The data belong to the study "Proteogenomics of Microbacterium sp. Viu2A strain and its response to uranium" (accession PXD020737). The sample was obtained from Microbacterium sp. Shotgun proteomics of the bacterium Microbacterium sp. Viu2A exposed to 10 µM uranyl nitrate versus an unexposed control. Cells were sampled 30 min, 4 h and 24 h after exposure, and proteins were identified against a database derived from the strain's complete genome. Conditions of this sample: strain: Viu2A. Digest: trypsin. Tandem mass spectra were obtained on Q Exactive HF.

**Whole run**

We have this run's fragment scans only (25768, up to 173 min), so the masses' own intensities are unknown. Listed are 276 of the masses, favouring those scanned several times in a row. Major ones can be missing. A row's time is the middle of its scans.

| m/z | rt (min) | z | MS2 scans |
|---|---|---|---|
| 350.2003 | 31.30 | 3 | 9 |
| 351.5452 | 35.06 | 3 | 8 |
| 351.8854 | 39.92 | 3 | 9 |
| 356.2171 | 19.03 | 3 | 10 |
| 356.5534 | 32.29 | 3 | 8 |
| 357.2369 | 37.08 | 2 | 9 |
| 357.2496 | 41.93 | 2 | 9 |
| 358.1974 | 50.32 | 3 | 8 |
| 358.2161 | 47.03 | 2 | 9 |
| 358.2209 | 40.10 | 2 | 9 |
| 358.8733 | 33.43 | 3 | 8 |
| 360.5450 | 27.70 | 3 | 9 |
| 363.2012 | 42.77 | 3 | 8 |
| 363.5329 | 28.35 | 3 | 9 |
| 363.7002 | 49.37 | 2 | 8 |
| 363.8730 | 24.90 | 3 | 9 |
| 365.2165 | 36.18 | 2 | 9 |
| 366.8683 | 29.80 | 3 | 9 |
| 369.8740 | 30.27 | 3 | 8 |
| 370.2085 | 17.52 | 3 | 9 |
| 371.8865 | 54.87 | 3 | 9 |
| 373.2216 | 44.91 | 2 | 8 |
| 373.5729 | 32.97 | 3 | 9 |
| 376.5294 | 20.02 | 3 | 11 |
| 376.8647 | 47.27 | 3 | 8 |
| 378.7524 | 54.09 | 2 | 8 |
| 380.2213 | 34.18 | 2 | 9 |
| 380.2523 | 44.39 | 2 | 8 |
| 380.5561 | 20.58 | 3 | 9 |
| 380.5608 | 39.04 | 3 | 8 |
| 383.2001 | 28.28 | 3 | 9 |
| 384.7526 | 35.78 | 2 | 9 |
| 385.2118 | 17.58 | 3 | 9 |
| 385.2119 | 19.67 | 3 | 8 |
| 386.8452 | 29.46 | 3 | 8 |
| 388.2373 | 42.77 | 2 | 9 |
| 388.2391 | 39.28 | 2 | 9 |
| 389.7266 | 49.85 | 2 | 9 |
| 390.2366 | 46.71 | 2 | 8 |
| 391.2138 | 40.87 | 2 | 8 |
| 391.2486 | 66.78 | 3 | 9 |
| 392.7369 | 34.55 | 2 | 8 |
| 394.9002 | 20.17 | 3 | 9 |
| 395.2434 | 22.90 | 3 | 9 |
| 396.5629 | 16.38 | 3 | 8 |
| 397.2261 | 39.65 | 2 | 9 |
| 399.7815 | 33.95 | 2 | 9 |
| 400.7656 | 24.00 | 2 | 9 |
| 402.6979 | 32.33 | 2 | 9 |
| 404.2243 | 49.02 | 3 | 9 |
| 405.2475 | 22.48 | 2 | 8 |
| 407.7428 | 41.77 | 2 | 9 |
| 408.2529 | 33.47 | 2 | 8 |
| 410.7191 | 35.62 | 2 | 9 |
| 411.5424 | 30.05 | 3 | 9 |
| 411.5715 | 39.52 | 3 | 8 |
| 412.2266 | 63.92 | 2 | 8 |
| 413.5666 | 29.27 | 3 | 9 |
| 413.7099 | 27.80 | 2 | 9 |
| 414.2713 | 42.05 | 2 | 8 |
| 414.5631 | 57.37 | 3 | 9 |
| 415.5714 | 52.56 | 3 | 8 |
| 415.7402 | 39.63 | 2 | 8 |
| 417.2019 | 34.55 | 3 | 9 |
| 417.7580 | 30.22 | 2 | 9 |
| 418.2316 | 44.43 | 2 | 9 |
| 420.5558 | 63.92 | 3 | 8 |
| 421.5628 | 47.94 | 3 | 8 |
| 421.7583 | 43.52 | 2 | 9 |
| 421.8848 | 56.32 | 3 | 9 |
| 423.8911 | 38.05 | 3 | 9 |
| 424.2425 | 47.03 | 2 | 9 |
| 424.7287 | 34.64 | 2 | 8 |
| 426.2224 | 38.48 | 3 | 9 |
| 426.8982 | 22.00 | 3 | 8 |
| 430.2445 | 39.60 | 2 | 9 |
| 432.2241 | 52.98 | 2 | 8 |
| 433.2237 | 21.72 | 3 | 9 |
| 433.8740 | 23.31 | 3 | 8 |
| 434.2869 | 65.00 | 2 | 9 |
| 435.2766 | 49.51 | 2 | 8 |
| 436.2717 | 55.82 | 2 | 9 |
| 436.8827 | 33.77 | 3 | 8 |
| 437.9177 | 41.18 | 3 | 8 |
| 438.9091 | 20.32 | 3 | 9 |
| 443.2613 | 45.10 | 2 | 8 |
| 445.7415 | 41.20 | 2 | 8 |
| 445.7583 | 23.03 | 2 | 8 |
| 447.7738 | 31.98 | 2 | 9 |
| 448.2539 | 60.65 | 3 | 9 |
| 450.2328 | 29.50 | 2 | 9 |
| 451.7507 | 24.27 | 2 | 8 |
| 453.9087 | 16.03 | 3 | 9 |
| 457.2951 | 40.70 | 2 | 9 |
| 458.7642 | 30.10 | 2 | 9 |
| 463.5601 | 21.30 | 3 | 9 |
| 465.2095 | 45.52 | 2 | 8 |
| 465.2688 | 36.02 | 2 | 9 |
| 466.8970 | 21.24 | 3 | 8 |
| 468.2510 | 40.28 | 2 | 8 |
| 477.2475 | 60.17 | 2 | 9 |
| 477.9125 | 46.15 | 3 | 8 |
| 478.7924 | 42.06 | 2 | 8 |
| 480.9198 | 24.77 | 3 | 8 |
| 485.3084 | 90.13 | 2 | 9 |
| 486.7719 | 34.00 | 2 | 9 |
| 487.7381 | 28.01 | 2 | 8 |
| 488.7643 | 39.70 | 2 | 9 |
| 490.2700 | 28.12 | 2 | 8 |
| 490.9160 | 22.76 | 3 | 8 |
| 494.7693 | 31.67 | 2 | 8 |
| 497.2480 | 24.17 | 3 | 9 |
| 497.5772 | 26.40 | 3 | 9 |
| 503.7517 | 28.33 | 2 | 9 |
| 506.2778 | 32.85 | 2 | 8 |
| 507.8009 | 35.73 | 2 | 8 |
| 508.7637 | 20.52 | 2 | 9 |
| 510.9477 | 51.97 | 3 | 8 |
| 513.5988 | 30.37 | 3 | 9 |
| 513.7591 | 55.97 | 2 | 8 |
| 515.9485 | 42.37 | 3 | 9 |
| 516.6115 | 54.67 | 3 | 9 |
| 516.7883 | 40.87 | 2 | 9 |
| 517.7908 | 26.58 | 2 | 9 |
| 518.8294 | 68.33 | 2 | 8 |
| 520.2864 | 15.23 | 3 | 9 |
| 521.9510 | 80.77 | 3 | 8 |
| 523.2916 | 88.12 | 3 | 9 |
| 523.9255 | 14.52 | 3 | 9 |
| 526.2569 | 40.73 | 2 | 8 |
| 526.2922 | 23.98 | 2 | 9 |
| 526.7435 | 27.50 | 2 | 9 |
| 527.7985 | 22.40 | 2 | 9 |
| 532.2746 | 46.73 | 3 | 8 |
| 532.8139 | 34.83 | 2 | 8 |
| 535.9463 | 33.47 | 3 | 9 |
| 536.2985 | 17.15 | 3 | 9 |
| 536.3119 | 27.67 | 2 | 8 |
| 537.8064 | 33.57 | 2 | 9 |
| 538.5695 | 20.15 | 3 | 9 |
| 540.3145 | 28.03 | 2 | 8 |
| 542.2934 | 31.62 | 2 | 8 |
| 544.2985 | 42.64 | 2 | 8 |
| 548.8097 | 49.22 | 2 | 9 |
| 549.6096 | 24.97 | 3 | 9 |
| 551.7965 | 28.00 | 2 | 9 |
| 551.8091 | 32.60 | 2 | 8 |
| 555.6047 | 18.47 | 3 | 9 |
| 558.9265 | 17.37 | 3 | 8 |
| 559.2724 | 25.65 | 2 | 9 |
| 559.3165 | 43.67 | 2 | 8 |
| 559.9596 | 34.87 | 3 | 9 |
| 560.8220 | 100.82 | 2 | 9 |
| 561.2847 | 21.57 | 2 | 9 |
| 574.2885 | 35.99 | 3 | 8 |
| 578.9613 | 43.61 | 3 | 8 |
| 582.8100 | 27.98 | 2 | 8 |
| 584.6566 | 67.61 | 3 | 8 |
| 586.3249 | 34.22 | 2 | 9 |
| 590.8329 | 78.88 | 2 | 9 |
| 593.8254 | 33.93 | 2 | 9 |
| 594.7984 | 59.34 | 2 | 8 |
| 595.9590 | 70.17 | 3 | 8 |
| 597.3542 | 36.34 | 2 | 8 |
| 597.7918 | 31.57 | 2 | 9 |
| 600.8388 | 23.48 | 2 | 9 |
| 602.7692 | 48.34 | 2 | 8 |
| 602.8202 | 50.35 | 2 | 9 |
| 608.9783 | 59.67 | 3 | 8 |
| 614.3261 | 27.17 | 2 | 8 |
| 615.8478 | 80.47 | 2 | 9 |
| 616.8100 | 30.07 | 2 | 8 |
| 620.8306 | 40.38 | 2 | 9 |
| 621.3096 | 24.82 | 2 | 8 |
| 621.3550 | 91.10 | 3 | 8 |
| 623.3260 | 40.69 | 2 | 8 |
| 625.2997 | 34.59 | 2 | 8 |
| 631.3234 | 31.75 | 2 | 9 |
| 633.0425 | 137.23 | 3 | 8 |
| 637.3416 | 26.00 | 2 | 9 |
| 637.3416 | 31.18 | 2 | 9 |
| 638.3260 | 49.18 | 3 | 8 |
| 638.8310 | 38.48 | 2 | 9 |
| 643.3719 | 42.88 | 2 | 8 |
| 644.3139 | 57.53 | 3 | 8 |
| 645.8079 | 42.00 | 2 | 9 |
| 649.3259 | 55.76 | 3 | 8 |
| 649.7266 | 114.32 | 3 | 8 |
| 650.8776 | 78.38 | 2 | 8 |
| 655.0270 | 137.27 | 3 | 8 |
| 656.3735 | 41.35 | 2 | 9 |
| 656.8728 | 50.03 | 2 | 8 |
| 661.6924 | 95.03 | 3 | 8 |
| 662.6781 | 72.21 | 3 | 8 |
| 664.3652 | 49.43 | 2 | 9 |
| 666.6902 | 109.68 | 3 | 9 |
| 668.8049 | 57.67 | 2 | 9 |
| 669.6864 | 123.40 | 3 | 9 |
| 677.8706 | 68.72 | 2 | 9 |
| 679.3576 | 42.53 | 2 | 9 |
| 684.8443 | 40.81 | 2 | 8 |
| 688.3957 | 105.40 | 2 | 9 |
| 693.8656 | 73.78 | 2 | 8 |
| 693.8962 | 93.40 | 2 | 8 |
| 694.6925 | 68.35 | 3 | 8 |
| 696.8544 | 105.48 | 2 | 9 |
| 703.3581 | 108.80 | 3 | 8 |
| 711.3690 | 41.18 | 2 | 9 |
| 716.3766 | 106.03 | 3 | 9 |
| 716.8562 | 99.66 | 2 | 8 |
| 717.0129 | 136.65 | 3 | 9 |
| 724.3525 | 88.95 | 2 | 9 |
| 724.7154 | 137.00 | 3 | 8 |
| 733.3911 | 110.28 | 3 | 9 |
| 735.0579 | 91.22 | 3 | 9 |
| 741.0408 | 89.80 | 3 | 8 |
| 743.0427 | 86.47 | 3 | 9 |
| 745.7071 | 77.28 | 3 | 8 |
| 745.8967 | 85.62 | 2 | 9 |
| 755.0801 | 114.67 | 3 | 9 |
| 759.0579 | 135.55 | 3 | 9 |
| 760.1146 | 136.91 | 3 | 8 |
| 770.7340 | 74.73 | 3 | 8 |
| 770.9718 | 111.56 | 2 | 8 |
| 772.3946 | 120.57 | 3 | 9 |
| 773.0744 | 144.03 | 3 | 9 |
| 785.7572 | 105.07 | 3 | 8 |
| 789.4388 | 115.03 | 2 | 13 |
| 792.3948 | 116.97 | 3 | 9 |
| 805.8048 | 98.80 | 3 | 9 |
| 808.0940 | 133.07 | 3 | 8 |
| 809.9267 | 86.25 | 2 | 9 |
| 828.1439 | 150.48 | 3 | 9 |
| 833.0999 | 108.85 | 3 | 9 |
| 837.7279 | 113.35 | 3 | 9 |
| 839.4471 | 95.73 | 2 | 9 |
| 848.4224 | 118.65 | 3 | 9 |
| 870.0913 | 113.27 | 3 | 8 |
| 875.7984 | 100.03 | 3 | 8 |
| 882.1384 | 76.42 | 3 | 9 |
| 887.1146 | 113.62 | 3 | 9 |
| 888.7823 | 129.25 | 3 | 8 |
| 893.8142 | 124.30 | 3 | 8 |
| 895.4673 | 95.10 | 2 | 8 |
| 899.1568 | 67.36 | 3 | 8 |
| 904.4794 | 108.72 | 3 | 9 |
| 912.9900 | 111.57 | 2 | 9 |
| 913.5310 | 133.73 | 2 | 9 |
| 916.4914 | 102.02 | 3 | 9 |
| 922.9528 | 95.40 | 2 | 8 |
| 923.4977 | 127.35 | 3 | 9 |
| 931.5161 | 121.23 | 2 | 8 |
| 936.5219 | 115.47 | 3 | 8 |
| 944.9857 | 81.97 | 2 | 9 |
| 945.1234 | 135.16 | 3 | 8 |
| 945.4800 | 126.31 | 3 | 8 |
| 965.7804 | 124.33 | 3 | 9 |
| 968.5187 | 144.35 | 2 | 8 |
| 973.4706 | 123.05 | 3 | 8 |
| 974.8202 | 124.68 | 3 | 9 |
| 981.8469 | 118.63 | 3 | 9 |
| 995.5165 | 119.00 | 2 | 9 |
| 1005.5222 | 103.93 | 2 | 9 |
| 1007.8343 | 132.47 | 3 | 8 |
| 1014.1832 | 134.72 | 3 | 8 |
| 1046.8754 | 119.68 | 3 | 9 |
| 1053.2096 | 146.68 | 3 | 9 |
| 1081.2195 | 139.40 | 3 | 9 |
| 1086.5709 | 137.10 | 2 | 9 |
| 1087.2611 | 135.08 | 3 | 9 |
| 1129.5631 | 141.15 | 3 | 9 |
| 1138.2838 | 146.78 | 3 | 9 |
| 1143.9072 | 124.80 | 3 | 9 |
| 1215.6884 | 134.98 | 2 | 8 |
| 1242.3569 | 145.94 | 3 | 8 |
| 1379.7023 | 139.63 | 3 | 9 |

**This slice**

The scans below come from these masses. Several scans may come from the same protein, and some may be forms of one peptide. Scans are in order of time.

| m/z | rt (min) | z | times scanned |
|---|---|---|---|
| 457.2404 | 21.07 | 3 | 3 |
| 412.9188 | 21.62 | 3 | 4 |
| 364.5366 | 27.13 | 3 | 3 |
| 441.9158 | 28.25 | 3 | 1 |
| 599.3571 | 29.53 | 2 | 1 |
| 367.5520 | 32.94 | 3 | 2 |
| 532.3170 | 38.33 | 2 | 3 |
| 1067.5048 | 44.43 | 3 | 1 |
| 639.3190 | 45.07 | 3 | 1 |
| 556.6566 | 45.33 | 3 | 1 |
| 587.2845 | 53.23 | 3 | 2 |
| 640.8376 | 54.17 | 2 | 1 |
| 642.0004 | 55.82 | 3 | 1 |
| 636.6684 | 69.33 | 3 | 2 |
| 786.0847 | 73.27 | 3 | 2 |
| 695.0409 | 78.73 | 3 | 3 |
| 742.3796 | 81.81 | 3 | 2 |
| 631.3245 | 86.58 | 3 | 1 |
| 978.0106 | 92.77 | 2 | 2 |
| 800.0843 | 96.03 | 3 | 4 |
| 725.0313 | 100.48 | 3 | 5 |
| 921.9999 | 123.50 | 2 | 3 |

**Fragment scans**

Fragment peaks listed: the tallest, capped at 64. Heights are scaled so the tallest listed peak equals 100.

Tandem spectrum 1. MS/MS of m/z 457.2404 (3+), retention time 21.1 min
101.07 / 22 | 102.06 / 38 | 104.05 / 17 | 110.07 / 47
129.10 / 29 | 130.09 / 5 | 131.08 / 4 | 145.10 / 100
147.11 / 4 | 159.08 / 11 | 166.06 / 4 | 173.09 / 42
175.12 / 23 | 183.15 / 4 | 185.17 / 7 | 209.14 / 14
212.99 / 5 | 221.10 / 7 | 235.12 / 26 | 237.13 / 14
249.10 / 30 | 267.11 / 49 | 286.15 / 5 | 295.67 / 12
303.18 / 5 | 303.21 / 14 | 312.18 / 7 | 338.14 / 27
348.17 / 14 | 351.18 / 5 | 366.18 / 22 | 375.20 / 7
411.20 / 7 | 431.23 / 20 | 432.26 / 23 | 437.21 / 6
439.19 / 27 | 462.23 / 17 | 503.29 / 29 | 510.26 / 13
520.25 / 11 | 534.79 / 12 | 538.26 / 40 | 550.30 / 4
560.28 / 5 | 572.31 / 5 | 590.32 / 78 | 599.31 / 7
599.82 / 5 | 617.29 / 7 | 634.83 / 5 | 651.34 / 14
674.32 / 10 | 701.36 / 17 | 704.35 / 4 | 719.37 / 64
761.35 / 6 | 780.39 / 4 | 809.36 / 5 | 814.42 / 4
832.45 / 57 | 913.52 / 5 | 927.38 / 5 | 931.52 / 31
Candidate: TAEHVIESAERK (99%)
Fragment assignments: 147.11 is y1; 303.21 is y2; 432.26 is y3; 503.29 is y4; 590.32 is y5; 295.67 is y5^2; 719.37 is y6; 832.45 is y7; 931.52 is y8; 534.79 is y9^2; 599.31 is y10^2; 634.83 is y11^2; 173.09 is b2; 439.19 is b4; 538.26 is b5; 651.34 is b6; 780.39 is b7; 129.10 is y1-H2O; 130.09 is y1-NH3; 572.31 is y5-H2O; 701.36 is y6-H2O; 351.18 is y6-H2O^2; 520.25 is b5-H2O; 145.10 is a2; 411.20 is a4; 510.26 is a5; 131.08 is int SA-CO; 159.08 is int SA; 209.14 is int HV-CO; 237.13 is int HV; 249.10 is int EH-H2O; 267.11 is int EH; 286.15 is int ER; 338.14 is int AEH; 348.17 is int EHV-H2O; 366.18 is int EHV; 437.21 is int AEHV; 102.06 is Imm-E; 110.07 is Imm-H

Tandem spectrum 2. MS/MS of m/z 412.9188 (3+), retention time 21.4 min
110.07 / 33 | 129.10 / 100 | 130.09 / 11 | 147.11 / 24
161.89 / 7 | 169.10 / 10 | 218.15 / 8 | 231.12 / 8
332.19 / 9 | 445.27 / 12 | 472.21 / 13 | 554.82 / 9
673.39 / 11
Candidate: KGIKHEVLNAK (99%)
Fragment assignments: 147.11 is y1; 218.15 is y2; 332.19 is y3; 445.27 is y4; 673.39 is y6; 554.82 is y10^2; 129.10 is y1-H2O; 130.09 is y1-NH3; 169.10 is b2-NH3; 110.07 is Imm-H

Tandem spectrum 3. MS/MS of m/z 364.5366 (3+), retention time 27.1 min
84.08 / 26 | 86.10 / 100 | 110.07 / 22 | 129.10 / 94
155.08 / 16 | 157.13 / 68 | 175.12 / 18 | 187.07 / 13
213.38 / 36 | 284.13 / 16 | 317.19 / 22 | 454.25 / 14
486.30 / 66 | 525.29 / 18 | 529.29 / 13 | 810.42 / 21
Candidate: ALPGEVAHAAR (99%)
Fragment assignments: 175.12 is y1; 317.19 is y3; 454.25 is y4; 525.29 is y5; 810.42 is y8; 157.13 is a2; 155.08 is int PG; 187.07 is int GE; 284.13 is int PGE; 86.10 is Imm-L/I; 110.07 is Imm-H

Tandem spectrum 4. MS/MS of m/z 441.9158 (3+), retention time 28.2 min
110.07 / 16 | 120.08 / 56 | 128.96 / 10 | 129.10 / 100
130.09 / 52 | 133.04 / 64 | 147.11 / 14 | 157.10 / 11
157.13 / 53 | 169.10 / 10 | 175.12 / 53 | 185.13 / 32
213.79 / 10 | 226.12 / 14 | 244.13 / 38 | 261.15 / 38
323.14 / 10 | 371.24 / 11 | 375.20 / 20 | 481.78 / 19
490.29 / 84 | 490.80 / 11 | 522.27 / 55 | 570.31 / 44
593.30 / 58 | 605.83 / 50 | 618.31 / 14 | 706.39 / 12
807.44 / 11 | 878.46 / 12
Candidate: IAC(+57.02)PAGQRVPVR (90%)
Fragment assignments: 175.12 is y1; 371.24 is y3; 490.29 is y9^2; 570.31 is y10^2; 605.83 is y11^2; 185.13 is b2; 481.78 is y9-NH3^2; 157.13 is a2; 226.12 is int PAG; 133.04 is Imm-C(cam)
Looks chimeric with: TTDKATLAFNNK/3 at m/z 441.90, with 147.11 is y1; 261.15 is y2; 375.20 is y3; 522.27 is y4; 593.30 is y5; 618.31 is b6; 807.44 is y7

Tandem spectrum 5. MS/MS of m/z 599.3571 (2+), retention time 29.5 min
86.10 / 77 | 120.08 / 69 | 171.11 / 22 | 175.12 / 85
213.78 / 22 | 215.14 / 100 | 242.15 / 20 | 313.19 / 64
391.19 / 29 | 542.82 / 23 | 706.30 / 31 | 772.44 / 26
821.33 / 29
Candidate: LGAAIAATTPRR (99%)
Fragment assignments: 175.12 is y1; 772.44 is y7; 171.11 is b2; 242.15 is b3; 313.19 is b4; 86.10 is Imm-L/I

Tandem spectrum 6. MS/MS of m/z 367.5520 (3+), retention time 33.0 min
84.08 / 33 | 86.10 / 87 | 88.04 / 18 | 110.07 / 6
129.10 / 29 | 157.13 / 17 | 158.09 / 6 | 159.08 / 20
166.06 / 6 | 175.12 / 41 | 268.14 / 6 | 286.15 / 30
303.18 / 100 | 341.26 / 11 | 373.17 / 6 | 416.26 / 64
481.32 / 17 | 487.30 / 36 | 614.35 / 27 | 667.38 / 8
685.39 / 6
Candidate: KLVGTDALQR (99%)
Fragment assignments: 175.12 is y1; 303.18 is y2; 416.26 is y3; 487.30 is y4; 341.26 is b3; 614.35 is b6; 685.39 is b7; 158.09 is y1-NH3; 286.15 is y2-NH3; 481.32 is b5-H2O; 667.38 is b7-H2O; 159.08 is int GT; 373.17 is int VGTD; 84.08 is Imm-K-NH3; 86.10 is Imm-L/I; 88.04 is Imm-D

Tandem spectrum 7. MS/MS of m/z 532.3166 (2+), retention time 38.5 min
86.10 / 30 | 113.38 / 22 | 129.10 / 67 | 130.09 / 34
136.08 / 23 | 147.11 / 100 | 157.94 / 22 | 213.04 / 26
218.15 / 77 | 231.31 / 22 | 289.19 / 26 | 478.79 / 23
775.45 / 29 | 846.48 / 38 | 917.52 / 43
Candidate: RLFLGSTAAK (90%)
Fragment assignments: 147.11 is y1; 218.15 is y2; 289.19 is y3; 775.45 is b7; 846.48 is b8; 917.52 is b9; 129.10 is y1-H2O; 130.09 is y1-NH3; 86.10 is Imm-L/I

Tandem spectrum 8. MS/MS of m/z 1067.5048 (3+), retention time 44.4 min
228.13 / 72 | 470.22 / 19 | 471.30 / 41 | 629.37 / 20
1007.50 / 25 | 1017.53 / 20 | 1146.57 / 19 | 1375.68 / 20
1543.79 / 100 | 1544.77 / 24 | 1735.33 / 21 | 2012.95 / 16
Candidate: NLSETQNDQSAPTAEAPAASAESATESAPARK (90%)
Fragment assignments: 471.30 is y4; 629.37 is y6; 1017.53 is y10; 1146.57 is y11; 1375.68 is y14; 228.13 is b2; 470.22 is int PTAEA

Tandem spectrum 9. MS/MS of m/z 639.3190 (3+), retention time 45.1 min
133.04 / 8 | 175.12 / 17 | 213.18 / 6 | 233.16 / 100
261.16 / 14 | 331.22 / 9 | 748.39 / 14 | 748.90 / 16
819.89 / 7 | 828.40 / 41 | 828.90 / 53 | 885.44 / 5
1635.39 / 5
Candidate: FIC(+57.02)GTQEQHLELERR (90%)
Fragment assignments: 175.12 is y1; 331.22 is y2; 748.39 is y12^2; 828.40 is y13^2; 261.16 is b2; 819.89 is y13-NH3^2; 233.16 is a2; 133.04 is Imm-C(cam); 748.90 is y12^2 isotope; 828.90 is y13^2 isotope

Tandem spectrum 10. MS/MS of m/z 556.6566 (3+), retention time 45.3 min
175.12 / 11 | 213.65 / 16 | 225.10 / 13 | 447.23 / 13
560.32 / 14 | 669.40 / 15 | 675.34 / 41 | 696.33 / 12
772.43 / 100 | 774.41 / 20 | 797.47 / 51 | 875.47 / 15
Candidate: VRLASAAQVPATQVTR (90%)
Fragment assignments: 175.12 is y1; 772.43 is y7; 669.40 is b7; 797.47 is b8
Looks chimeric with: SHEIAGTPTVDINGTR/3 at m/z 556.62, with 225.10 is b2; 447.23 is y4; 560.32 is y5; 675.34 is y6; 696.33 is b7; 774.41 is y7

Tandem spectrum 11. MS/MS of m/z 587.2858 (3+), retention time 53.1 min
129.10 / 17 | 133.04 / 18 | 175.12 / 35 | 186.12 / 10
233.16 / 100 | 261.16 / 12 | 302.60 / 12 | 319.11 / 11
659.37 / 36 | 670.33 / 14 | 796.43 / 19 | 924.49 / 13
Compared with scan 9, this peptide measures about 156.10 Da lighter. Recurring here: that scan's b2 and y1. Moved by the same mass, divided by the ion's charge: that scan's y12^2 to 670.33 (y11^2 here).
Candidate: FIC(+57.02)GTQEQHLELER (90%)
Fragment assignments: 175.12 is y1; 659.37 is y5; 796.43 is y6; 924.49 is y7; 670.33 is y11^2; 261.16 is b2; 233.16 is a2; 319.11 is int C(+57.02)GT; 133.04 is Imm-C(cam)

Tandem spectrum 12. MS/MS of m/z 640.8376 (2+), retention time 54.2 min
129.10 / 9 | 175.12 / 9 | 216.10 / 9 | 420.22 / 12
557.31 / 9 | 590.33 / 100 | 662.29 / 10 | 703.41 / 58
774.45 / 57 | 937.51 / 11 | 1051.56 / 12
Candidate: GATNYAIGLSSAR (90%)
Fragment assignments: 175.12 is y1; 420.22 is y4; 590.33 is y6; 703.41 is y7; 774.45 is y8; 937.51 is y9; 1051.56 is y10; 216.10 is int TN

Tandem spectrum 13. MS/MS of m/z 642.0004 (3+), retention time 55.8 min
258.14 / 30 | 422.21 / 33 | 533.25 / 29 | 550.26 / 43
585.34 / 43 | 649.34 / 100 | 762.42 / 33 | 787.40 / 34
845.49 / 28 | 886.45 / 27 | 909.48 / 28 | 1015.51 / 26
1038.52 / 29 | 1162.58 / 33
Candidate: LKETNSNVEFLVQM(+15.99)QK (90%)
Fragment assignments: 422.21 is y3; 550.26 is y4; 649.34 is y5; 762.42 is y6; 909.48 is y7; 1038.52 is y8; 787.40 is b7; 886.45 is b8; 1015.51 is b9; 1162.58 is b10; 258.14 is y2-NH3; 533.25 is y4-NH3; 585.34 is y5-CH4SO; 845.49 is y7-CH4SO

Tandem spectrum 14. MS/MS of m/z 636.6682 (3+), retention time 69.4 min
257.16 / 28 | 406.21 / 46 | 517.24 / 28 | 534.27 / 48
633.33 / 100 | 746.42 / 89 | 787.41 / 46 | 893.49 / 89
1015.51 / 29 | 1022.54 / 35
Compared with scan 13, the neutral mass is about 16.00 Da lighter. Shared peaks include that scan's b7 and b9. Moved by the same mass: scan 13's y3 to 406.21, y4 to 534.27, y5 to 633.33, y6 to 746.42, y7 to 893.49.
Candidate: LKETNSNVEFLVQMQK (90%)
Fragment assignments: 406.21 is y3; 534.27 is y4; 633.33 is y5; 746.42 is y6; 893.49 is y7; 1022.54 is y8; 787.41 is b7; 1015.51 is b9; 257.16 is y2-H2O; 517.24 is y4-NH3

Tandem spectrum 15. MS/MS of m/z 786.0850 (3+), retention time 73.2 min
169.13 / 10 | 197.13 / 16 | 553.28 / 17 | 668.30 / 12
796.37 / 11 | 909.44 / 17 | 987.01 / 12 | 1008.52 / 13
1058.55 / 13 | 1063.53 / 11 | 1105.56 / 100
Candidate: QLGNLNREQVVPVIQDTYNR (90%)
Fragment assignments: 553.28 is y4; 668.30 is y5; 796.37 is y6; 909.44 is y7; 1008.52 is y8; 1105.56 is y9; 169.13 is int VP-CO; 197.13 is int VP

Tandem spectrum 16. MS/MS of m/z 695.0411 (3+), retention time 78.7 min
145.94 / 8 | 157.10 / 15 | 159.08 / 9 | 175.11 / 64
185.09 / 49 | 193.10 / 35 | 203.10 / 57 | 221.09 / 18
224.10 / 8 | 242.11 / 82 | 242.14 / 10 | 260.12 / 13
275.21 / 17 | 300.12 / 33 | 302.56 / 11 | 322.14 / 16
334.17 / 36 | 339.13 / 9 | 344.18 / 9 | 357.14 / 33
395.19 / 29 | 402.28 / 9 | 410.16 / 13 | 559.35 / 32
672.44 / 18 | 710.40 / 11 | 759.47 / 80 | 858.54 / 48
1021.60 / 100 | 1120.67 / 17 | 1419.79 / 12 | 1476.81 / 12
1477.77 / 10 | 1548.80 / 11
Candidate: TTGYLAGPSDVYVSLGQVKK (99%)
Fragment assignments: 275.21 is y2; 559.35 is y5; 672.44 is y6; 759.47 is y7; 858.54 is y8; 1021.60 is y9; 1120.67 is y10; 1419.79 is y13; 710.40 is y13^2; 1476.81 is y14; 203.10 is b2; 260.12 is b3; 185.09 is b2-H2O; 242.11 is b3-H2O; 175.11 is a2; 159.08 is int TG; 193.10 is int GY-CO; 221.09 is int GY; 300.12 is int PSD; 322.14 is int TGY; 334.17 is int GYL; 357.14 is int GPSD

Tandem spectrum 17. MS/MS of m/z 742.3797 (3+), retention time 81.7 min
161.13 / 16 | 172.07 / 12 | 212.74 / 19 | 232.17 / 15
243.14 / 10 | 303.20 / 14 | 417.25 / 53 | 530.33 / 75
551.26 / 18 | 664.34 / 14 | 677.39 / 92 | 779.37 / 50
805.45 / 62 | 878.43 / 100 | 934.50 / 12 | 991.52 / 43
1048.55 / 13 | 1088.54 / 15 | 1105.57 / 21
Candidate: ELARAIEADHPDLVVSQM(+15.99)SK (25%)
Fragment assignments: 878.43 is y16^2; 1048.55 is y19^2; 243.14 is b2; 1088.54 is b10-H2O

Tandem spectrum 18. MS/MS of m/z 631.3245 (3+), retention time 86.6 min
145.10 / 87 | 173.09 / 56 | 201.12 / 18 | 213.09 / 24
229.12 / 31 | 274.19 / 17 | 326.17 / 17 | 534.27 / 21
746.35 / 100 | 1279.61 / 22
Candidate: TAIDLVPLDAHPMDEVR (90%)
Fragment assignments: 274.19 is y2; 746.35 is y6; 1279.61 is y11; 173.09 is b2; 145.10 is a2; 201.12 is int ID-CO; 229.12 is int ID; 326.17 is int PLD; 534.27 is int PLDAH

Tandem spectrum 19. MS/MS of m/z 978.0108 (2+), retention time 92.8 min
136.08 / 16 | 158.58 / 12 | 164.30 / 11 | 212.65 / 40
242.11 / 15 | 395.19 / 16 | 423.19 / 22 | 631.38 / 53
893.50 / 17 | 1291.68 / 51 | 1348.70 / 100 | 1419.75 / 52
Against scan 16, the neutral mass is about 128.09 Da lighter. Shifted by that mass: that scan's y7 to 631.38 (y6 here), y9 to 893.50 (y8 here), y13 to 1291.68 (y12 here), y14 to 1348.70 (y13 here).
Candidate: TTGYLAGPSDVYVSLGQVK (90%)
Fragment assignments: 631.38 is y6; 893.50 is y8; 1291.68 is y12; 1348.70 is y13; 1419.75 is y14; 423.19 is b4; 242.11 is b3-H2O; 395.19 is a4; 136.08 is Imm-Y

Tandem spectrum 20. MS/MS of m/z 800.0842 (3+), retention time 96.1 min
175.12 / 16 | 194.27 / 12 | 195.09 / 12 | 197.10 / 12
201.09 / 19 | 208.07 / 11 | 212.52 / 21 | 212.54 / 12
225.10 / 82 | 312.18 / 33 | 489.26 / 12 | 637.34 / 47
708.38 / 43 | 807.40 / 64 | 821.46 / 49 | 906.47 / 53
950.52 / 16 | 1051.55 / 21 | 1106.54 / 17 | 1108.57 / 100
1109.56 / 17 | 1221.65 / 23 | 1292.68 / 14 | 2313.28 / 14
Candidate: SHPELTAAVAEALGTEIAPVEHR (99%)
Fragment assignments: 175.12 is y1; 312.18 is y2; 637.34 is y5; 708.38 is y6; 821.46 is y7; 950.52 is y8; 1051.55 is y9; 1108.57 is y10; 1221.65 is y11; 1292.68 is y12; 225.10 is b2; 807.40 is b8; 906.47 is b9; 489.26 is b10^2; 1106.54 is b11; 197.10 is a2; 201.09 is int AE

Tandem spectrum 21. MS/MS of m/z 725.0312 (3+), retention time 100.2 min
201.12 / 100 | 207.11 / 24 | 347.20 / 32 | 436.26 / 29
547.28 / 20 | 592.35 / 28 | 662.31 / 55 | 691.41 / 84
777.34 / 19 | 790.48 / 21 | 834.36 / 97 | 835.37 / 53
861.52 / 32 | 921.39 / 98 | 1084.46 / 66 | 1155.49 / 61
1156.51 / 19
Candidate: DLPPQIGVVVAYSGDDAETAR (50%); alternatively DLPPQVGVVLAYSGDDAETAR (40%)
Fragment assignments for the first candidate: 347.20 is y3; 547.28 is y5; 662.31 is y6; 777.34 is y7; 834.36 is y8; 921.39 is y9; 1084.46 is y10; 1155.49 is y11; 201.12 is a2; 436.26 is int LPPQ; 592.35 is int PPQIGV

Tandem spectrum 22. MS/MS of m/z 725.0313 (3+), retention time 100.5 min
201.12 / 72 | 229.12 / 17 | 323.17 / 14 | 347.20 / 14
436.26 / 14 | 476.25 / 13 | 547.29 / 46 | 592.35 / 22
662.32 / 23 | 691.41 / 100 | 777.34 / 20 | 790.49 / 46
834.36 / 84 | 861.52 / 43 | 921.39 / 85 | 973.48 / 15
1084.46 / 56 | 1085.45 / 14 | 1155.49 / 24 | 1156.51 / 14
Candidate: DLPPQIGVVVAYSGDDAETAR (45%); alternatively DLPPQVGVVLAYSGDDAETAR (45%)
Fragment assignments for the first candidate: 347.20 is y3; 476.25 is y4; 547.29 is y5; 662.32 is y6; 777.34 is y7; 834.36 is y8; 921.39 is y9; 1084.46 is y10; 1155.49 is y11; 229.12 is b2; 201.12 is a2; 436.26 is int LPPQ; 592.35 is int PPQIGV

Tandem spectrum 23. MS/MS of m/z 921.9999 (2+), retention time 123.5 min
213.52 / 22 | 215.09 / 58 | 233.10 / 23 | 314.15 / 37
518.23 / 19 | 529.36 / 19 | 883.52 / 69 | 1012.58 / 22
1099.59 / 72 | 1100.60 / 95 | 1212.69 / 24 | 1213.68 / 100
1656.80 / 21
Candidate: MTVADIISEPLSAIGTPK (90%)
Fragment assignments: 883.52 is y9; 1012.58 is y10; 1099.59 is y11; 1212.69 is y12; 233.10 is b2; 518.23 is b5; 215.09 is b2-H2O; 314.15 is b3-H2O; 1100.60 is y11 isotope

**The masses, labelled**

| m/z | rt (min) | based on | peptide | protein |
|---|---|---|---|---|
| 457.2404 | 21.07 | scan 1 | TAEHVIESAERK | Uncharacterized protein (A0A4Y4BB27) |
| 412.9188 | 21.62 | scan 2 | KGIKHEVLNAK | secA |
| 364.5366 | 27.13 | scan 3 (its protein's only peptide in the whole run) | ALPGEVAHAAR | HTH luxR-type domain-containing protein (A0A4Y4B6N5) (rests on one peptide) |
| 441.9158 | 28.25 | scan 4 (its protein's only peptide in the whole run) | IAC(+57.02)PAGQRVPVR | RDD domain-containing protein (A0AAD3ZY81) (rests on one peptide) |
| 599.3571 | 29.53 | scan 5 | LGAAIAATTPRR | pgi |
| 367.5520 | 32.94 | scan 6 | KLVGTDALQR | DUF885 domain-containing protein (A0A4Y4B987) |
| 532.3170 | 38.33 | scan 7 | RLFLGSTAAK | Universal stress protein (A0ACD4B3Q7) |
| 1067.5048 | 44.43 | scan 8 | NLSETQNDQSAPTAEAPAASAESATESAPARK | rho |
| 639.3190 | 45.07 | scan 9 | FIC(+57.02)GTQEQHLELERR | kbl |
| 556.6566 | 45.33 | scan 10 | VRLASAAQVPATQVTR | hisD |
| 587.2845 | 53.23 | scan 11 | FIC(+57.02)GTQEQHLELER | kbl |
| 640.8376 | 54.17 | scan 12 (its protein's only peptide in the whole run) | GATNYAIGLSSAR | L-lactate dehydrogenase (A0ACD4BB00) (rests on one peptide) |
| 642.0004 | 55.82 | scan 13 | LKETNSNVEFLVQM(+15.99)QK | rho |
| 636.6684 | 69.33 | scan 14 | LKETNSNVEFLVQMQK | rho |
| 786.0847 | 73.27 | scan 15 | QLGNLNREQVVPVIQDTYNR | DNA helicase (A0A4Y4B0K4) |
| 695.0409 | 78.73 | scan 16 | TTGYLAGPSDVYVSLGQVKK | rho |
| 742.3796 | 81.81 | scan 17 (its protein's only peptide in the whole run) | ELARAIEADHPDLVVSQM(+15.99)SK (only a guess) | DNA ligase (ATP) (A0A147FCI1), if the peptide is right (rests on one peptide) |
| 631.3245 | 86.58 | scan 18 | TAIDLVPLDAHPMDEVR | Citrate synthase (A0AAD3ZYN8) |
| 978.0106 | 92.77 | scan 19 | TTGYLAGPSDVYVSLGQVK | rho |
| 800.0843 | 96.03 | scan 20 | SHPELTAAVAEALGTEIAPVEHR | Ribose-phosphate diphosphokinase (A0ACD4B9B2) |
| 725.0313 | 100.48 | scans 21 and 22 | DLPPQIGVVVAYSGDDAETAR (only a guess) | tsf, if the peptide is right |
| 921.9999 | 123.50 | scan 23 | MTVADIISEPLSAIGTPK | ABC transporter ATP-binding protein (A0AAD4A036) |

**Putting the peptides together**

- Scans 8, 13, 14, 16 and 19: 4 peptides of Transcription termination factor Rho (rho, A0A4Y4B8I8, Microbacterium maritypicum). These scans cover residues 3-34, 268-287 and 604-619 of its 636 residues.
- Scans 9 and 11: 2 peptides of 2-amino-3-ketobutyrate coenzyme A ligase (kbl, A0AAD3X5W5, Microbacterium maritypicum). These scans cover residues 80-94 of its 392 residues.